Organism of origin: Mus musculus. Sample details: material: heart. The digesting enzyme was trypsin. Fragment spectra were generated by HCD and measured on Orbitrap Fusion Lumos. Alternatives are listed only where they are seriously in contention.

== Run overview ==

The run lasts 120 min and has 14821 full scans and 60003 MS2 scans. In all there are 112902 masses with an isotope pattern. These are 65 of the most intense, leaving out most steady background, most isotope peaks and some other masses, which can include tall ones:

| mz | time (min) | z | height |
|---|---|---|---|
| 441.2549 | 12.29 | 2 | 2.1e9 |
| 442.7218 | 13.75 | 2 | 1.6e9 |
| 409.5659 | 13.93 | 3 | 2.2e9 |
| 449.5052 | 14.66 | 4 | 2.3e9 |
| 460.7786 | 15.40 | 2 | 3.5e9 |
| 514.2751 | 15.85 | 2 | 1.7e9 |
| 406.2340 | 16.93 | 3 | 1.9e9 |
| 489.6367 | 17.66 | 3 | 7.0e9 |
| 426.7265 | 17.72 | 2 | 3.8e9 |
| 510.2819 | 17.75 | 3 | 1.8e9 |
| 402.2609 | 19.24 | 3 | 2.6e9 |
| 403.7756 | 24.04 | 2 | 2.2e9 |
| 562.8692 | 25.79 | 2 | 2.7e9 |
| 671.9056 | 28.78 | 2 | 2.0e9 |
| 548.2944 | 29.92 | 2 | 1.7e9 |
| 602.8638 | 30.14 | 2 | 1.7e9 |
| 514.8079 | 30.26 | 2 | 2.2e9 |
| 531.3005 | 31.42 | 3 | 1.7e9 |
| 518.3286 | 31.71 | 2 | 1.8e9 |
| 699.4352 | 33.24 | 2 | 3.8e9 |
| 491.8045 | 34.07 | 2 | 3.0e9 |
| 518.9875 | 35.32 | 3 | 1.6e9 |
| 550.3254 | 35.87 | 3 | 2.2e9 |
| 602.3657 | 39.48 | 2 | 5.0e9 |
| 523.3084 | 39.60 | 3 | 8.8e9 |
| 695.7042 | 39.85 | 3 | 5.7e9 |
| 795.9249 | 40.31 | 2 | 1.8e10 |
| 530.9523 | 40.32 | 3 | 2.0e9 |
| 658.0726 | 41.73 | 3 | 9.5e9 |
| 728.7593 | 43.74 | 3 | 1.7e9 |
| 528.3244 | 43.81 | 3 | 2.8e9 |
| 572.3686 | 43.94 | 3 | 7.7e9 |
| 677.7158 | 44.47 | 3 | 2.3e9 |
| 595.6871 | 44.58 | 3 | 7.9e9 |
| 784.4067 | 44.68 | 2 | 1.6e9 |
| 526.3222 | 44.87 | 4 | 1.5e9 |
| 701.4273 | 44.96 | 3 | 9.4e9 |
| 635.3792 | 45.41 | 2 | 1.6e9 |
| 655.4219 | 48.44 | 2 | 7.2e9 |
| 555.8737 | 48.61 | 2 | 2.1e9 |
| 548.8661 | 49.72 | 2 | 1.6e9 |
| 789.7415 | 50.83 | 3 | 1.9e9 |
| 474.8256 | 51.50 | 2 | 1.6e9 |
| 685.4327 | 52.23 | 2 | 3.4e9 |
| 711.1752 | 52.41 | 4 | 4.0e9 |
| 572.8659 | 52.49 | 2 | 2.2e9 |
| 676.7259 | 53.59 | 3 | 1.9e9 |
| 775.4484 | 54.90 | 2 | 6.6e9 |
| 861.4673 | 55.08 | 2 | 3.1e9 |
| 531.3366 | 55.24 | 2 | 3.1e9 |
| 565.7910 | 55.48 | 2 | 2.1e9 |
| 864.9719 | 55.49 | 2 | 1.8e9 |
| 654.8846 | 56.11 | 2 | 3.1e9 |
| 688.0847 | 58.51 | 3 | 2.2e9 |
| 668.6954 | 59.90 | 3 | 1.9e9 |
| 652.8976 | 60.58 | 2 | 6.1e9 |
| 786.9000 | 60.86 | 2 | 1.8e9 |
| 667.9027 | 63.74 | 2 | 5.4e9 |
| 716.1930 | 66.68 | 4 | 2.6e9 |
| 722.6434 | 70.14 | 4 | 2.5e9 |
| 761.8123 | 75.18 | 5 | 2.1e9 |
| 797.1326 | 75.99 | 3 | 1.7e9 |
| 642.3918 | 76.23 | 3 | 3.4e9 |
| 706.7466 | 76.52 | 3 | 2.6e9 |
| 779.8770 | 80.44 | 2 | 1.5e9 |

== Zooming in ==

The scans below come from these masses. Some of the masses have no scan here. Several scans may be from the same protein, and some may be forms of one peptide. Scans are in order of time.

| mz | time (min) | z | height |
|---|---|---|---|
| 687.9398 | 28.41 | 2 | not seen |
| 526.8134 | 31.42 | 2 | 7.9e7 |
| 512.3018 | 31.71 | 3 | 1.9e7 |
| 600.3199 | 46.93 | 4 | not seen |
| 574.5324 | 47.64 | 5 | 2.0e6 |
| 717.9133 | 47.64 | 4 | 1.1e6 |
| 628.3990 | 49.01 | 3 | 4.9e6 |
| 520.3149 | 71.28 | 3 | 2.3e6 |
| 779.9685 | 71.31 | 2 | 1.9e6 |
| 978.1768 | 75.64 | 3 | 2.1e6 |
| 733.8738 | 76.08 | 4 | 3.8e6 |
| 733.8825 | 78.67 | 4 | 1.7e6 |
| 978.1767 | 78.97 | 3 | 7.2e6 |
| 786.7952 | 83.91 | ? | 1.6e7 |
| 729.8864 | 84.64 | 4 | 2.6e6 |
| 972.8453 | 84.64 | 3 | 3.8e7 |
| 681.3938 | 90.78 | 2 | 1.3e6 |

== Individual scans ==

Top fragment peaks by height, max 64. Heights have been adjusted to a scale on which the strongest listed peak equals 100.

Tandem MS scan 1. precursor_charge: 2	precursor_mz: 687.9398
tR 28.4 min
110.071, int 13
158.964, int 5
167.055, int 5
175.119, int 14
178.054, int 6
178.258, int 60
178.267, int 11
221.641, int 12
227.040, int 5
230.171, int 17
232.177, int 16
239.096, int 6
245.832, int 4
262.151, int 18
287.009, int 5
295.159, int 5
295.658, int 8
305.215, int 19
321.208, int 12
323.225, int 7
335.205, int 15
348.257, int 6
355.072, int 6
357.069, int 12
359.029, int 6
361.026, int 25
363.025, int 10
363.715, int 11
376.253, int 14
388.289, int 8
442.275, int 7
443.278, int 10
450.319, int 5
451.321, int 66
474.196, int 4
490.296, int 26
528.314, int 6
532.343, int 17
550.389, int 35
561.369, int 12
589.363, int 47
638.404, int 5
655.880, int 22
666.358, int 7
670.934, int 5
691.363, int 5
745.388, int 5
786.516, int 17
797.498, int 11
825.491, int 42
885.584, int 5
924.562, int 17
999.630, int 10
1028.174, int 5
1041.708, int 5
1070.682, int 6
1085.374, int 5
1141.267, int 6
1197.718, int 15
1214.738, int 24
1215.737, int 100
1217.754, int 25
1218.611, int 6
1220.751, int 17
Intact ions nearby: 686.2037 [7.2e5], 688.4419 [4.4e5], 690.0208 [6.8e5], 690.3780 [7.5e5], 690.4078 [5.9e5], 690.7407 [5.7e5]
Fragment matches: 451.321 [y(1)+]; 550.389 [y(2)+]; 786.516 [y(4)+]; 885.584 [y(5)+]; 999.630 [y(6)+]; 376.253 [b(1)+]; 490.296 [b(2)+]; 589.363 [b(3)+]; 825.491 [b(5)+]; 924.562 [b(6)+]; 348.257 [a(1)+]; 561.369 [a(3)+]; 797.498 [a(5)+]; 110.071 [immonium H]; 305.215 [intact tag]
Putative peptide: (+304.21)-ANVVHVK(+304.21) (0.95)
Protein: Isocitrate dehydrogenase [NAD] subunit, mitochondrial (Idh3b, Q91VA7)

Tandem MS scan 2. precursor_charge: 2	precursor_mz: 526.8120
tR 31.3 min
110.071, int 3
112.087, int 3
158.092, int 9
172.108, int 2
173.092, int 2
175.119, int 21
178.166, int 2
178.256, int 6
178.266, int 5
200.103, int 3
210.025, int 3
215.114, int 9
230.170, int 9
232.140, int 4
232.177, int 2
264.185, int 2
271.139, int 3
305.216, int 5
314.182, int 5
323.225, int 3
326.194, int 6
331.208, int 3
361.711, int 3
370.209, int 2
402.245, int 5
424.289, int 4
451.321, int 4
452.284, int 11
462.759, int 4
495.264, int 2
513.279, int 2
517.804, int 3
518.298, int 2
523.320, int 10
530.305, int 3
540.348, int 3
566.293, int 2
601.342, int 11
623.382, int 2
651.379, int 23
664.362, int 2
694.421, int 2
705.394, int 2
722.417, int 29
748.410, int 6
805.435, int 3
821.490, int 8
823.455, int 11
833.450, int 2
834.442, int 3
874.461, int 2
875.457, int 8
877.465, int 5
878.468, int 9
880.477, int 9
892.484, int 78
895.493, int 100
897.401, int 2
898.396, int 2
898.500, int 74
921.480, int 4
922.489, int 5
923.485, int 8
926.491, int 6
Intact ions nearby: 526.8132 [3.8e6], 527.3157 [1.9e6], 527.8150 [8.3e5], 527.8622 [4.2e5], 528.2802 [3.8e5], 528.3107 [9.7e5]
Fragment matches: 175.119 [y(1)+]; 232.140 [y(2)+]; 331.208 [y(3)+]; 402.245 [y(4)+]; 530.305 [y(5)+]; 601.342 [y(6)+]; 452.284 [b(1)+]; 523.320 [b(2)+]; 651.379 [b(3)+]; 722.417 [b(4)+]; 821.490 [b(5)+]; 158.092 [y(1)-NH3+]; 215.114 [y(2)-NH3+]; 314.182 [y(3)-NH3+]; 513.279 [y(5)-NH3+]; 705.394 [b(4)-NH3+]; 424.289 [a(1)+]; 623.382 [a(3)+]; 694.421 [a(4)+]; 517.804 [precursor-H2O++]; 518.298 [precursor-NH3++]; 271.139 [AQA internal]; 370.209 [AQAV internal]; 112.087 [immonium R-NH3]; 305.216 [intact tag]
Putative peptide: (+304.21)-FAQAVGR (0.99)
Protein: Isocitrate dehydrogenase [NAD] subunit, mitochondrial (Idh3b, Q91VA7)

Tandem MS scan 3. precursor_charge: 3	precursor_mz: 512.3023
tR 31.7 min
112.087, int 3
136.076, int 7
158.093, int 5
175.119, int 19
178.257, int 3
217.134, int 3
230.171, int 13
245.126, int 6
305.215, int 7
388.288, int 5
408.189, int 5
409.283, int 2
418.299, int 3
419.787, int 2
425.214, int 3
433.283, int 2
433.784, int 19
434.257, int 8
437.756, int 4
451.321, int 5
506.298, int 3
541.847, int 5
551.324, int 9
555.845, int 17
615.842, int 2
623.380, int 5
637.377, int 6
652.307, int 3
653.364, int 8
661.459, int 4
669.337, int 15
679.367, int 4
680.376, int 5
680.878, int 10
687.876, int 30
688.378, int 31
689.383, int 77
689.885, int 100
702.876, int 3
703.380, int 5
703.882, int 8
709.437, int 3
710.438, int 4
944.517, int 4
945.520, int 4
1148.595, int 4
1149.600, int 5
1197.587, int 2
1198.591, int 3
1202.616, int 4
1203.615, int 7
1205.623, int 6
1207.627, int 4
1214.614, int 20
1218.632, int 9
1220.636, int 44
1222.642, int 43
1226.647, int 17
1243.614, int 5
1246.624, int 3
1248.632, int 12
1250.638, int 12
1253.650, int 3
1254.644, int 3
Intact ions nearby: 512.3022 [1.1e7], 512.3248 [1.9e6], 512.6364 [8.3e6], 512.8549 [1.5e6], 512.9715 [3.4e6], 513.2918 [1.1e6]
Fragment matches: 175.119 [y(1)+]; 425.214 [y(3)+]; 669.337 [y(5)+]; 551.324 [y(6)++]; 434.257 [b(1)+]; 433.784 [b(2)++]; 555.845 [b(4)++]; 637.377 [b(5)++]; 158.093 [y(1)-NH3+]; 245.126 [y(2)-NH3+]; 408.189 [y(3)-NH3+]; 652.307 [y(5)-NH3+]; 506.298 [precursor-H2O+++]; 112.087 [immonium R-NH3]; 136.076 [immonium Y]; 305.215 [intact tag]
Putative peptide: (+304.21)-EK(+304.21)PFYSR (0.99)
Protein: Nucleoside diphosphate kinase 3 (Nme3, Q9WV85)

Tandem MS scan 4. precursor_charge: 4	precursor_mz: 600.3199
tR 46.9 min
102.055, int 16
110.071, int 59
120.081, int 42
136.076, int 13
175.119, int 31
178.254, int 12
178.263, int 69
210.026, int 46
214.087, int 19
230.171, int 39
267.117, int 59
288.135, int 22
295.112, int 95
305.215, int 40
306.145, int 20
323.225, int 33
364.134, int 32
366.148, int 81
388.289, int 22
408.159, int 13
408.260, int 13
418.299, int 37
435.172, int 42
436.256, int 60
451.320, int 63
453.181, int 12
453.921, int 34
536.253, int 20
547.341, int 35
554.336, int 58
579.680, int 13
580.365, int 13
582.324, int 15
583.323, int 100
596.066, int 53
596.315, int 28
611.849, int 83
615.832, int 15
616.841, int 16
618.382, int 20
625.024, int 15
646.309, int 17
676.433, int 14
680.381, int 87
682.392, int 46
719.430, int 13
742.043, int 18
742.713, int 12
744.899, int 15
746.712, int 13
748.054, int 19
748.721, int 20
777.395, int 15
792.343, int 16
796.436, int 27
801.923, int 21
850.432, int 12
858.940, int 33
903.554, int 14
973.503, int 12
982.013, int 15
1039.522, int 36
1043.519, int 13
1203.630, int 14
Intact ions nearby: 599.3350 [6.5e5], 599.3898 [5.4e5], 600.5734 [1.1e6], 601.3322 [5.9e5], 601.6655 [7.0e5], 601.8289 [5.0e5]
Fragment matches: 175.119 [y(1)+]; 554.336 [y(6)++]; 611.849 [y(7)++]; 680.381 [y(8)++]; 453.921 [y(8)+++]; 744.899 [y(9)++]; 801.923 [y(10)++]; 858.940 [y(11)++]; 982.013 [y(13)++]; 436.256 [b(1)+]; 583.323 [b(2)+]; 682.392 [b(3)+]; 796.436 [b(4)+]; 1039.522 [b(6)+]; 646.309 [b(8)++]; 850.432 [y(11)-NH3++]; 973.503 [y(13)-NH3++]; 408.260 [a(1)+]; 596.066 [precursor-NH3++++]; 102.055 [immonium E]; 110.071 [immonium H]; 120.081 [immonium F]; 305.215 [intact tag]; 596.315 [precursor-NH3++++ M+1]
Putative peptide: (+304.21)-MFVNNEHDLQVC(+57.02)K(+304.21)R (0.99)
Protein: AP2-associated protein kinase 1 (Aak1, Q3UHJ0)

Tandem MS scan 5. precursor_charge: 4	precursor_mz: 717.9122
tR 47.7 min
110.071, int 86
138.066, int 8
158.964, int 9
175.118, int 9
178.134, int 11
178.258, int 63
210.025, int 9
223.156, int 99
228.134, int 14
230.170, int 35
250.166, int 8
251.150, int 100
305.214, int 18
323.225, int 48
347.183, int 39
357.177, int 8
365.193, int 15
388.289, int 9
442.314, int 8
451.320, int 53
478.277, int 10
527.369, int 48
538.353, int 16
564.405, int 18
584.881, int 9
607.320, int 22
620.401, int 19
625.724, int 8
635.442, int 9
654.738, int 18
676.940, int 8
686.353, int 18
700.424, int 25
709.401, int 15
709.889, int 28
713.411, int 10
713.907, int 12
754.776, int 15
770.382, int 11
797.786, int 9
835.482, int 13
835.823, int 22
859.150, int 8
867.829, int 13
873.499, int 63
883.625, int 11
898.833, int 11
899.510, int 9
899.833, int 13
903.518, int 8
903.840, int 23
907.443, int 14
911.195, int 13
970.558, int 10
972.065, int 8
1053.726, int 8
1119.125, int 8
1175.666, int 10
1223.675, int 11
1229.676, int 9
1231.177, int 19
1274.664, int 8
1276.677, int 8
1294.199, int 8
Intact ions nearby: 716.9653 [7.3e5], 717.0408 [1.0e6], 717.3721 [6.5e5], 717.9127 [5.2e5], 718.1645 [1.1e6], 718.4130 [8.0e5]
Fragment matches: 451.320 [y(1)+]; 883.625 [y(2)+]; 442.314 [y(2)++]; 1053.726 [y(4)+]; 527.369 [y(4)++]; 584.881 [y(5)++]; 620.401 [y(6)++]; 676.940 [y(7)++]; 970.558 [y(12)-H2O++]; 713.411 [precursor-H2O++++]; 357.177 [NLE internal]; 110.071 [immonium H]; 305.214 [intact tag]
Putative peptide: (+304.21)-HLNLEYHSSMIADAVK(+304.21)K(+304.21) (0.90)
Protein: Isocitrate dehydrogenase [NAD] subunit, mitochondrial (Idh3b, Q91VA7)

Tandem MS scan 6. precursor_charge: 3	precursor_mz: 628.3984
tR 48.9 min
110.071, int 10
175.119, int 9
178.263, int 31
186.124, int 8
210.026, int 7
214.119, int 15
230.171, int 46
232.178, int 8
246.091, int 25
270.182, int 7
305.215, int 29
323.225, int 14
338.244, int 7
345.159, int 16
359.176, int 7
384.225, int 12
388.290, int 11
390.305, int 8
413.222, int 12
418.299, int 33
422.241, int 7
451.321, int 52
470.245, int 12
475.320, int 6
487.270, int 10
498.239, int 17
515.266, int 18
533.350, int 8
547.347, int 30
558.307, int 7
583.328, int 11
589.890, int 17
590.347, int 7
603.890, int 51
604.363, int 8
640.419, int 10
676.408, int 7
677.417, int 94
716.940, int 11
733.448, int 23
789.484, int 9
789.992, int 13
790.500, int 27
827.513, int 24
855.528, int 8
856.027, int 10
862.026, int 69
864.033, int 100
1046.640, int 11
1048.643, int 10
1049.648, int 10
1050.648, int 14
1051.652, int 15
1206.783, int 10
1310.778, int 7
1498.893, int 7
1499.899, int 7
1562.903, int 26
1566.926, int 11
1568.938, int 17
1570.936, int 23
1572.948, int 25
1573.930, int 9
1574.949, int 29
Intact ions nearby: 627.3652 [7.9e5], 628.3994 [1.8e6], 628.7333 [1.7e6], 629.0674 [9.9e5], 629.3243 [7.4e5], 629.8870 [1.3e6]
Fragment matches: 451.321 [y(1)+]; 677.417 [y(3)+]; 790.500 [y(4)+]; 640.419 [y(6)++]; 733.448 [y(8)++]; 418.299 [b(1)+]; 475.320 [b(2)+]; 604.363 [b(3)+]; 547.347 [b(5)++]; 1206.783 [b(6)+]; 603.890 [b(6)++]; 716.940 [b(8)++]; 390.305 [a(1)+]; 305.215 [intact tag]
Putative peptide: (+304.21)-LGEGK(+304.21)LPEK(+304.21) (0.99)
Protein: AP2-associated protein kinase 1 (Aak1, Q3UHJ0)

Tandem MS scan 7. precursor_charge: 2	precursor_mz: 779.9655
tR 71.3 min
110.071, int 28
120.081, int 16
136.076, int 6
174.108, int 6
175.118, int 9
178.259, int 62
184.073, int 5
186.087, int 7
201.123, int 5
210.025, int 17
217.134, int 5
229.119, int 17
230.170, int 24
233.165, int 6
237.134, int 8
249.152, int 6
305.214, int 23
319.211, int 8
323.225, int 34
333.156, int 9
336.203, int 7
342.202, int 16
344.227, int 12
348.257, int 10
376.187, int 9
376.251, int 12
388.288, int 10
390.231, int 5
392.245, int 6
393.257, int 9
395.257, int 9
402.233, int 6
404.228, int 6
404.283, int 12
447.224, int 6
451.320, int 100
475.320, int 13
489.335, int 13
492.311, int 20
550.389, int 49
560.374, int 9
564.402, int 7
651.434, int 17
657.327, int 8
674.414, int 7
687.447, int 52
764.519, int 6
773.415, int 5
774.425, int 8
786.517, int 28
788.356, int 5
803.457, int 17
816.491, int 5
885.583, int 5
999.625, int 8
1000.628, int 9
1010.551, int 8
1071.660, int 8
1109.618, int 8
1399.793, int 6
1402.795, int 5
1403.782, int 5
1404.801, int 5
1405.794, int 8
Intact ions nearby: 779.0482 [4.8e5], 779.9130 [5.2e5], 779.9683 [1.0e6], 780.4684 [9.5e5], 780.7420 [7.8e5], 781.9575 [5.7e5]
Relative to scan 1, the neutral mass is about 184.05 Da heavier. Shared peaks include that scan's y(1)+, y(2)+, y(4)+, y(5)+ and y(6)+. Shifted by that mass: that scan's b(3)+ to 773.415 (b(7)+ here).
Fragment matches: 451.320 [y(1)+]; 550.389 [y(2)+]; 687.447 [y(3)+]; 786.517 [y(4)+]; 885.583 [y(5)+]; 999.625 [y(6)+]; 229.119 [b(2)+]; 342.202 [b(3)+]; 773.415 [b(7)+]; 657.327 [b(6)-NH3+]; 201.123 [a(2)+]; 333.156 [FAN internal]; 336.203 [VVH internal]; 376.187 [DLF internal]; 447.224 [DLFA internal]; 110.071 [immonium H]; 120.081 [immonium F]; 305.214 [intact tag]; 1000.628 [y(6)+ M+1]
Putative peptide: LDLFANVVHVK(+304.21) (0.99)
Protein: Isocitrate dehydrogenase [NAD] subunit, mitochondrial (Idh3b, Q91VA7)

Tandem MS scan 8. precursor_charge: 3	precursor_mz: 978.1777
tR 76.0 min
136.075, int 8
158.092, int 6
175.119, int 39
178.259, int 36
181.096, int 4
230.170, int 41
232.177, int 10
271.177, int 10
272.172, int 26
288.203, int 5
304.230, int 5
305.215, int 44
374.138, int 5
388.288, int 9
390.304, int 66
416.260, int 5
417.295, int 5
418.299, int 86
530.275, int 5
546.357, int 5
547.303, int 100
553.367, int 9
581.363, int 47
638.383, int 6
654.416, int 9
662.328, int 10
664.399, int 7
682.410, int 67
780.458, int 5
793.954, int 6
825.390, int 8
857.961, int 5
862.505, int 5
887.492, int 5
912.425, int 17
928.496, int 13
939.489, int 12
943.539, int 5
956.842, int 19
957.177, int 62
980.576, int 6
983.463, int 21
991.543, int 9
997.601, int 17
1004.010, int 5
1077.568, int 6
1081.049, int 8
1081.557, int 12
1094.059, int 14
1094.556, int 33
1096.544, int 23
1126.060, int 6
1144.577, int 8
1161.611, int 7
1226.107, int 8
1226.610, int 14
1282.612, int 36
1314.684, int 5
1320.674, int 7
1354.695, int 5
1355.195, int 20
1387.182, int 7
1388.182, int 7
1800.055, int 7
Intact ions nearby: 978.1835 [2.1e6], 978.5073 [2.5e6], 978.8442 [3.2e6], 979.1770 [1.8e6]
Fragment matches: 175.119 [y(1)+]; 288.203 [y(2)+]; 416.260 [y(3)+]; 547.303 [y(4)+]; 662.328 [y(5)+]; 825.390 [y(6)+]; 912.425 [y(7)+]; 983.463 [y(8)+]; 1096.544 [y(9)+]; 1282.612 [y(11)+]; 857.961 [y(12)++]; 939.489 [y(13)++]; 1004.010 [y(14)++]; 1126.060 [y(16)++]; 418.299 [b(1)+]; 581.363 [b(2)+]; 682.410 [b(3)+]; 158.092 [y(1)-NH3+]; 271.177 [y(2)-NH3+]; 530.275 [y(4)-NH3+]; 1094.059 [y(16)-CH4SO++]; 664.399 [b(3)-H2O+]; 862.505 [b(5)-CH4SO+]; 991.543 [b(6)-CH4SO+]; 390.304 [a(1)+]; 553.367 [a(2)+]; 654.416 [a(3)+]; 956.842 [precursor-CH4SO+++]; 374.138 [PM(+15.99)E internal]; 136.075 [immonium Y]; 305.215 [intact tag]; 1094.556 [y(16)-CH4SO++ M+1]
Putative peptide: (+304.21)-IYTPM(+15.99)EYK(+304.21)GELASYDMQLR (0.99)
Protein: Isocitrate dehydrogenase [NAD] subunit, mitochondrial (Idh3b, Q91VA7)

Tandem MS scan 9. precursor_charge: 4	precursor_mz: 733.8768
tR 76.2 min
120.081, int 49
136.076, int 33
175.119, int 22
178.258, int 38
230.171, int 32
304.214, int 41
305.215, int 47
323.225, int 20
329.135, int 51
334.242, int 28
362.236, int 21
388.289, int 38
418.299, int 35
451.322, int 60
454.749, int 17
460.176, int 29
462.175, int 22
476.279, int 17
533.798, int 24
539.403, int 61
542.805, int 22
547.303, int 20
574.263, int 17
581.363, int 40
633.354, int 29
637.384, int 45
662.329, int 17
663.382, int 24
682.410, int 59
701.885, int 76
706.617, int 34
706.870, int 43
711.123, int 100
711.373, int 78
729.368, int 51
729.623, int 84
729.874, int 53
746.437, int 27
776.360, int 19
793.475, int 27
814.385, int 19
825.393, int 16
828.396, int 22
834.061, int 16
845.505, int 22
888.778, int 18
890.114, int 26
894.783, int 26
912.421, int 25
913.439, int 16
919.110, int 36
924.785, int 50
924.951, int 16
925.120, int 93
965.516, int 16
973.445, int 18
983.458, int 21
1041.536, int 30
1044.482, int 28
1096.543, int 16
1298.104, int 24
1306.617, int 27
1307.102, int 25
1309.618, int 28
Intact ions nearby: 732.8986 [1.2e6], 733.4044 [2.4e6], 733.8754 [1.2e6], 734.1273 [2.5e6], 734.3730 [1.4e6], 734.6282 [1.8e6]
The same neutral mass as scan 8, at another charge and at about the same time. Recurring here: scan 8's b(3)+, y(1)+, y(4)+, y(5)+, y(6)+, y(7)+, y(8)+ and y(9)+.
Fragment matches: 175.119 [y(1)+]; 547.303 [y(4)+]; 662.329 [y(5)+]; 825.393 [y(6)+]; 912.421 [y(7)+]; 983.458 [y(8)+]; 1096.543 [y(9)+]; 418.299 [b(1)+]; 581.363 [b(2)+]; 682.410 [b(3)+]; 729.623 [precursor-NH3++++]; 136.076 [immonium Y]; 305.215 [intact tag]; 729.874 [precursor-NH3++++ M+1]
Putative peptide: (+304.21)-IYTPM(+15.99)EYK(+304.21)GELASYDMQLR (0.90)
Protein: Isocitrate dehydrogenase [NAD] subunit, mitochondrial (Idh3b, Q91VA7)

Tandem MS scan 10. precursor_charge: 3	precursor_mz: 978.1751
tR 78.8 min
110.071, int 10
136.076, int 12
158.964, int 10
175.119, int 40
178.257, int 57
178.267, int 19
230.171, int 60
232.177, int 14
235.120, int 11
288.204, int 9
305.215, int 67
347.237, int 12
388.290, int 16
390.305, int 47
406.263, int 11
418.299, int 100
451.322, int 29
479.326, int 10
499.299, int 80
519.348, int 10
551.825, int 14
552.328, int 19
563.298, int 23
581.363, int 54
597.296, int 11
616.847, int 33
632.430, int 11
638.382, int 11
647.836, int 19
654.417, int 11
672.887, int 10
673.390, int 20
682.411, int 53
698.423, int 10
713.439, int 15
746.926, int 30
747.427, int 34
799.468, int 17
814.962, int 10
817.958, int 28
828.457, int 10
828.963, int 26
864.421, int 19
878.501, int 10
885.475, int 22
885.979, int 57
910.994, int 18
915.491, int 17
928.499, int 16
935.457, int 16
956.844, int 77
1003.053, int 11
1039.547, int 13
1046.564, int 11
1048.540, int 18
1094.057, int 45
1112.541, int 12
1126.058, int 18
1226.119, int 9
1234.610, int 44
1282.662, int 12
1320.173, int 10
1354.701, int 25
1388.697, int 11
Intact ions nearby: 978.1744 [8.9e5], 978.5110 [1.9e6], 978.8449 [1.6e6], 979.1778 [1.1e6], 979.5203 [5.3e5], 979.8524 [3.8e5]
The same precursor as scan 8, but 3 min later. A modification may sit on another residue here, which would move the fragments between the two sites. Recurring here: that scan's b(1)+, b(2)+, b(3)+, y(1)+, y(2)+ and y(16)++.
Fragment matches: 175.119 [y(1)+]; 288.204 [y(2)+]; 563.298 [y(4)+]; 1112.541 [y(9)+]; 1126.058 [y(16)++]; 418.299 [b(1)+]; 581.363 [b(2)+]; 682.411 [b(3)+]; 1039.547 [b(6)+]; 817.958 [b(8)++]; 910.994 [b(10)++]; 1003.053 [b(12)++]; 1046.564 [b(13)++]; 499.299 [y(4)-CH4SO+]; 864.421 [y(7)-CH4SO+]; 935.457 [y(8)-CH4SO+]; 1048.540 [y(9)-CH4SO+]; 1234.610 [y(11)-CH4SO+]; 1094.057 [y(16)-CH4SO++]; 390.305 [a(1)+]; 654.417 [a(3)+]; 956.844 [precursor-CH4SO+++]; 136.076 [immonium Y]; 305.215 [intact tag]
Putative peptide: (+304.21)-IYTPMEYK(+304.21)GELASYDM(+15.99)QLR (0.99)
Protein: Isocitrate dehydrogenase [NAD] subunit, mitochondrial (Idh3b, Q91VA7)

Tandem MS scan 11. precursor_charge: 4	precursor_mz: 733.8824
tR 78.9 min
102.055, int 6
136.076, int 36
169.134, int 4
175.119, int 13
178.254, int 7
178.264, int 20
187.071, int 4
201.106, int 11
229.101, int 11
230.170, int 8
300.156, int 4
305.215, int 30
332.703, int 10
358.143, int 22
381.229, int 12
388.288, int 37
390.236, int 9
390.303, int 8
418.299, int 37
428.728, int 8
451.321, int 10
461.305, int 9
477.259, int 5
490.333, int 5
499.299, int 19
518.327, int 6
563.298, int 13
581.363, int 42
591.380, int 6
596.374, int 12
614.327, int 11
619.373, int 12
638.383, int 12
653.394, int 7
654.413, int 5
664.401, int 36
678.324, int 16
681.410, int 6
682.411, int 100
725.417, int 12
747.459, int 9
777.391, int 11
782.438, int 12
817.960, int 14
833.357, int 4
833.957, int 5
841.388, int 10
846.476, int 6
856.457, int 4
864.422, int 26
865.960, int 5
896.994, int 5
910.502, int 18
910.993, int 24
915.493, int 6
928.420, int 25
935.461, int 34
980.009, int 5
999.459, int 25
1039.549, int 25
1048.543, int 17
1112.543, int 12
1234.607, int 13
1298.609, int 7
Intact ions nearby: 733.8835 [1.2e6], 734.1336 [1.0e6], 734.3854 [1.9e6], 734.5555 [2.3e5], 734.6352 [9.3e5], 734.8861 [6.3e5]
The same neutral mass as scan 10, at another charge and at about the same time. The peaks in common include that scan's b(2)+, b(3)+, b(6)+, b(8)++, b(10)++, y(1)+, y(4)+ and y(9)+.
Fragment matches: 175.119 [y(1)+]; 563.298 [y(4)+]; 678.324 [y(5)+]; 841.388 [y(6)+]; 928.420 [y(7)+]; 999.459 [y(8)+]; 1112.543 [y(9)+]; 1298.609 [y(11)+]; 865.960 [y(12)++]; 418.299 [b(1)+]; 581.363 [b(2)+]; 682.411 [b(3)+]; 910.502 [b(5)+]; 1039.549 [b(6)+]; 817.960 [b(8)++]; 846.476 [b(9)++]; 910.993 [b(10)++]; 499.299 [y(4)-CH4SO+]; 614.327 [y(5)-CH4SO+]; 777.391 [y(6)-CH4SO+]; 864.422 [y(7)-CH4SO+]; 935.461 [y(8)-CH4SO+]; 1048.543 [y(9)-CH4SO+]; 1234.607 [y(11)-CH4SO+]; 833.957 [y(12)-CH4SO++]; 664.401 [b(3)-H2O+]; 390.303 [a(1)+]; 654.413 [a(3)+]; 187.071 [GE internal]; 201.106 [PM-CO internal]; 229.101 [PM internal]; 300.156 [GEL internal]; 358.143 [PME internal]; 490.333 [K(+304.21)G internal]; 596.374 [YK(+304.21) internal]; 619.373 [K(+304.21)GE internal]; 653.394 [YK(+304.21)G internal]; 725.417 [EYK(+304.21) internal]; 782.438 [EYK(+304.21)G internal]; 856.457 [MEYK(+304.21) internal]; 102.055 [immonium E]; 136.076 [immonium Y]; 305.215 [intact tag]
Putative peptide: (+304.21)-IYTPMEYK(+304.21)GELASYDM(+15.99)QLR (0.99)
Protein: Isocitrate dehydrogenase [NAD] subunit, mitochondrial (Idh3b, Q91VA7)

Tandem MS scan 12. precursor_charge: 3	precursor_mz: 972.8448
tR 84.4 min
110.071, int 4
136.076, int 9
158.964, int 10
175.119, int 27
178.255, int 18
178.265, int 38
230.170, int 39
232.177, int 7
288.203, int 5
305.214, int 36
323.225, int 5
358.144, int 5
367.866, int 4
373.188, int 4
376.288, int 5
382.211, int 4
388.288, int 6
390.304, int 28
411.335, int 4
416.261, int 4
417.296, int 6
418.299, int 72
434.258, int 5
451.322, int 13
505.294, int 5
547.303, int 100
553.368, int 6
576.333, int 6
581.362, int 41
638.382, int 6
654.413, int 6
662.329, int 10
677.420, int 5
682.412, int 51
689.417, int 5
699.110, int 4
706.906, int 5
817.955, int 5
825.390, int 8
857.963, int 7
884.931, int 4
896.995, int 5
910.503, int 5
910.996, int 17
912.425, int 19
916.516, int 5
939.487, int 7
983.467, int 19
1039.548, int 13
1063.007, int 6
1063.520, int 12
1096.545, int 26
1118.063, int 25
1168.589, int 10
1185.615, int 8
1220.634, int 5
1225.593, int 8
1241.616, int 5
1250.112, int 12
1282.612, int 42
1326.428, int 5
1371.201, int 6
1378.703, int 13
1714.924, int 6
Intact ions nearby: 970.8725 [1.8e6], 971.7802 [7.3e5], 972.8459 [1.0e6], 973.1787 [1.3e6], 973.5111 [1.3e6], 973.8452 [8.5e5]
Relative to scan 9, this peptide measures about 15.97 Da lighter. The peaks in common include scan 9's b(3)+, y(1)+, y(4)+, y(5)+, y(6)+, y(7)+, y(8)+ and y(9)+.
Fragment matches: 175.119 [y(1)+]; 288.203 [y(2)+]; 416.261 [y(3)+]; 547.303 [y(4)+]; 662.329 [y(5)+]; 825.390 [y(6)+]; 912.425 [y(7)+]; 983.467 [y(8)+]; 1096.545 [y(9)+]; 1225.593 [y(10)+]; 1282.612 [y(11)+]; 1714.924 [y(12)+]; 857.963 [y(12)++]; 939.487 [y(13)++]; 1118.063 [y(16)++]; 1168.589 [y(17)++]; 1250.112 [y(18)++]; 418.299 [b(1)+]; 581.362 [b(2)+]; 682.412 [b(3)+]; 910.503 [b(5)+]; 1039.548 [b(6)+]; 817.955 [b(8)++]; 910.996 [b(10)++]; 1185.615 [b(15)++]; 1241.616 [y(18)-NH3++]; 390.304 [a(1)+]; 553.368 [a(2)+]; 654.413 [a(3)+]; 358.144 [PME internal]; 373.188 [MQL internal]; 136.076 [immonium Y]; 305.214 [intact tag]
Putative peptide: (+304.21)-IYTPMEYK(+304.21)GELASYDMQLR (0.99)
Protein: Isocitrate dehydrogenase [NAD] subunit, mitochondrial (Idh3b, Q91VA7)

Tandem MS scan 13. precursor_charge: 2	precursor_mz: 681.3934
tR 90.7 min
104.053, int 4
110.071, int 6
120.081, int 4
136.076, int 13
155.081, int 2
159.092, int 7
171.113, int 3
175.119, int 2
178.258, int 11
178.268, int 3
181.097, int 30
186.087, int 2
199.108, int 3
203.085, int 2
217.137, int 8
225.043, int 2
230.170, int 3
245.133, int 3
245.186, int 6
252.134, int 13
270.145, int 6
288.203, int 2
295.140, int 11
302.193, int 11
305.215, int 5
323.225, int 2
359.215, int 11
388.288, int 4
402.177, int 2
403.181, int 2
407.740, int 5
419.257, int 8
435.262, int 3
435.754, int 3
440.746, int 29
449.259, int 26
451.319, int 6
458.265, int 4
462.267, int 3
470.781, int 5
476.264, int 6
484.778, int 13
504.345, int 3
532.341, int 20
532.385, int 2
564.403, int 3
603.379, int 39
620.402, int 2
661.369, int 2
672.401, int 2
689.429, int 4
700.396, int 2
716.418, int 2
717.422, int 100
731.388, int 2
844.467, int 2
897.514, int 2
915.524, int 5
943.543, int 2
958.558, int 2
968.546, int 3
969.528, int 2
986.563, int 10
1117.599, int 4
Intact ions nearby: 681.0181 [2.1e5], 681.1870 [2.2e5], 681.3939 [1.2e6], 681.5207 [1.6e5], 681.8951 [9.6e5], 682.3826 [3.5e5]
Fragment matches: 245.186 [y(2)+]; 419.257 [b(1)+]; 532.341 [b(2)+]; 603.379 [b(3)+]; 717.422 [b(4)+]; 915.524 [b(6)+]; 986.563 [b(7)+]; 1117.599 [b(8)+]; 700.396 [b(4)-NH3+]; 897.514 [b(6)-H2O+]; 968.546 [b(7)-H2O+]; 969.528 [b(7)-NH3+]; 504.345 [a(2)+]; 689.429 [a(4)+]; 958.558 [a(7)+]; 171.113 [PT-CO internal]; 181.097 [PT-H2O internal]; 186.087 [AN internal]; 199.108 [PT internal]; 203.085 [AM internal]; 217.137 [ML-CO internal]; 245.133 [ML internal]; 252.134 [PTA-H2O internal]; 270.145 [PTA internal]; 104.053 [immonium M]; 305.215 [intact tag]
Putative peptide: (+304.21)-NIANPTAMLL (0.99)
Protein: Isocitrate dehydrogenase [NAD] subunit, mitochondrial (Idh3b, Q91VA7)

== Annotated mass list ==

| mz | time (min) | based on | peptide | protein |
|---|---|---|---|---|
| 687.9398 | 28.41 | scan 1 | (+304.21)-ANVVHVK(+304.21) | Idh3b |
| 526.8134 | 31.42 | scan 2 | (+304.21)-FAQAVGR | Idh3b |
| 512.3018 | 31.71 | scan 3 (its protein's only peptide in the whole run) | (+304.21)-EK(+304.21)PFYSR | Nme3 (rests on one peptide) |
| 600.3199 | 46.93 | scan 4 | (+304.21)-MFVNNEHDLQVC(+57.02)K(+304.21)R | Aak1 |
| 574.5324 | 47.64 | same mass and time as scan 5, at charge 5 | (+304.21)-HLNLEYHSSMIADAVK(+304.21)K(+304.21) | Idh3b |
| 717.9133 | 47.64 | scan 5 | (+304.21)-HLNLEYHSSMIADAVK(+304.21)K(+304.21) | Idh3b |
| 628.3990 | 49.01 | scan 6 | (+304.21)-LGEGK(+304.21)LPEK(+304.21) | Aak1 |
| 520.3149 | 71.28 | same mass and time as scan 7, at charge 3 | LDLFANVVHVK(+304.21) | Idh3b |
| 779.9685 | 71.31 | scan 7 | LDLFANVVHVK(+304.21) | Idh3b |
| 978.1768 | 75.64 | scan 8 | (+304.21)-IYTPM(+15.99)EYK(+304.21)GELASYDMQLR | Idh3b |
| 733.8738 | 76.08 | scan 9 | (+304.21)-IYTPM(+15.99)EYK(+304.21)GELASYDMQLR | Idh3b |
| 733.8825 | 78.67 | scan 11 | (+304.21)-IYTPMEYK(+304.21)GELASYDM(+15.99)QLR | Idh3b |
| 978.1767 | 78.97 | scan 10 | (+304.21)-IYTPMEYK(+304.21)GELASYDM(+15.99)QLR | Idh3b |
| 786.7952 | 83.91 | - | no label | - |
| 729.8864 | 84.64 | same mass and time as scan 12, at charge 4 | (+304.21)-IYTPMEYK(+304.21)GELASYDMQLR | Idh3b |
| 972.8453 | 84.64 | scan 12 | (+304.21)-IYTPMEYK(+304.21)GELASYDMQLR | Idh3b |
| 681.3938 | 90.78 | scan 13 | (+304.21)-NIANPTAMLL | Idh3b |

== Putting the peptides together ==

- Scans 1, 2, 5, 7, 8, 9, 10, 11, 12 and 13: 6 peptides of Isocitrate dehydrogenase [NAD] subunit, mitochondrial (Idh3b, Q91VA7). These scans cover residues 114-132, 135-145, 310-326 and 334-350 of its 384 residues.
- Scans 4 and 6: 2 peptides of AP2-associated protein kinase 1 (Aak1, Q3UHJ0). These scans cover residues 76-89 and 717-725 of its 959 residues.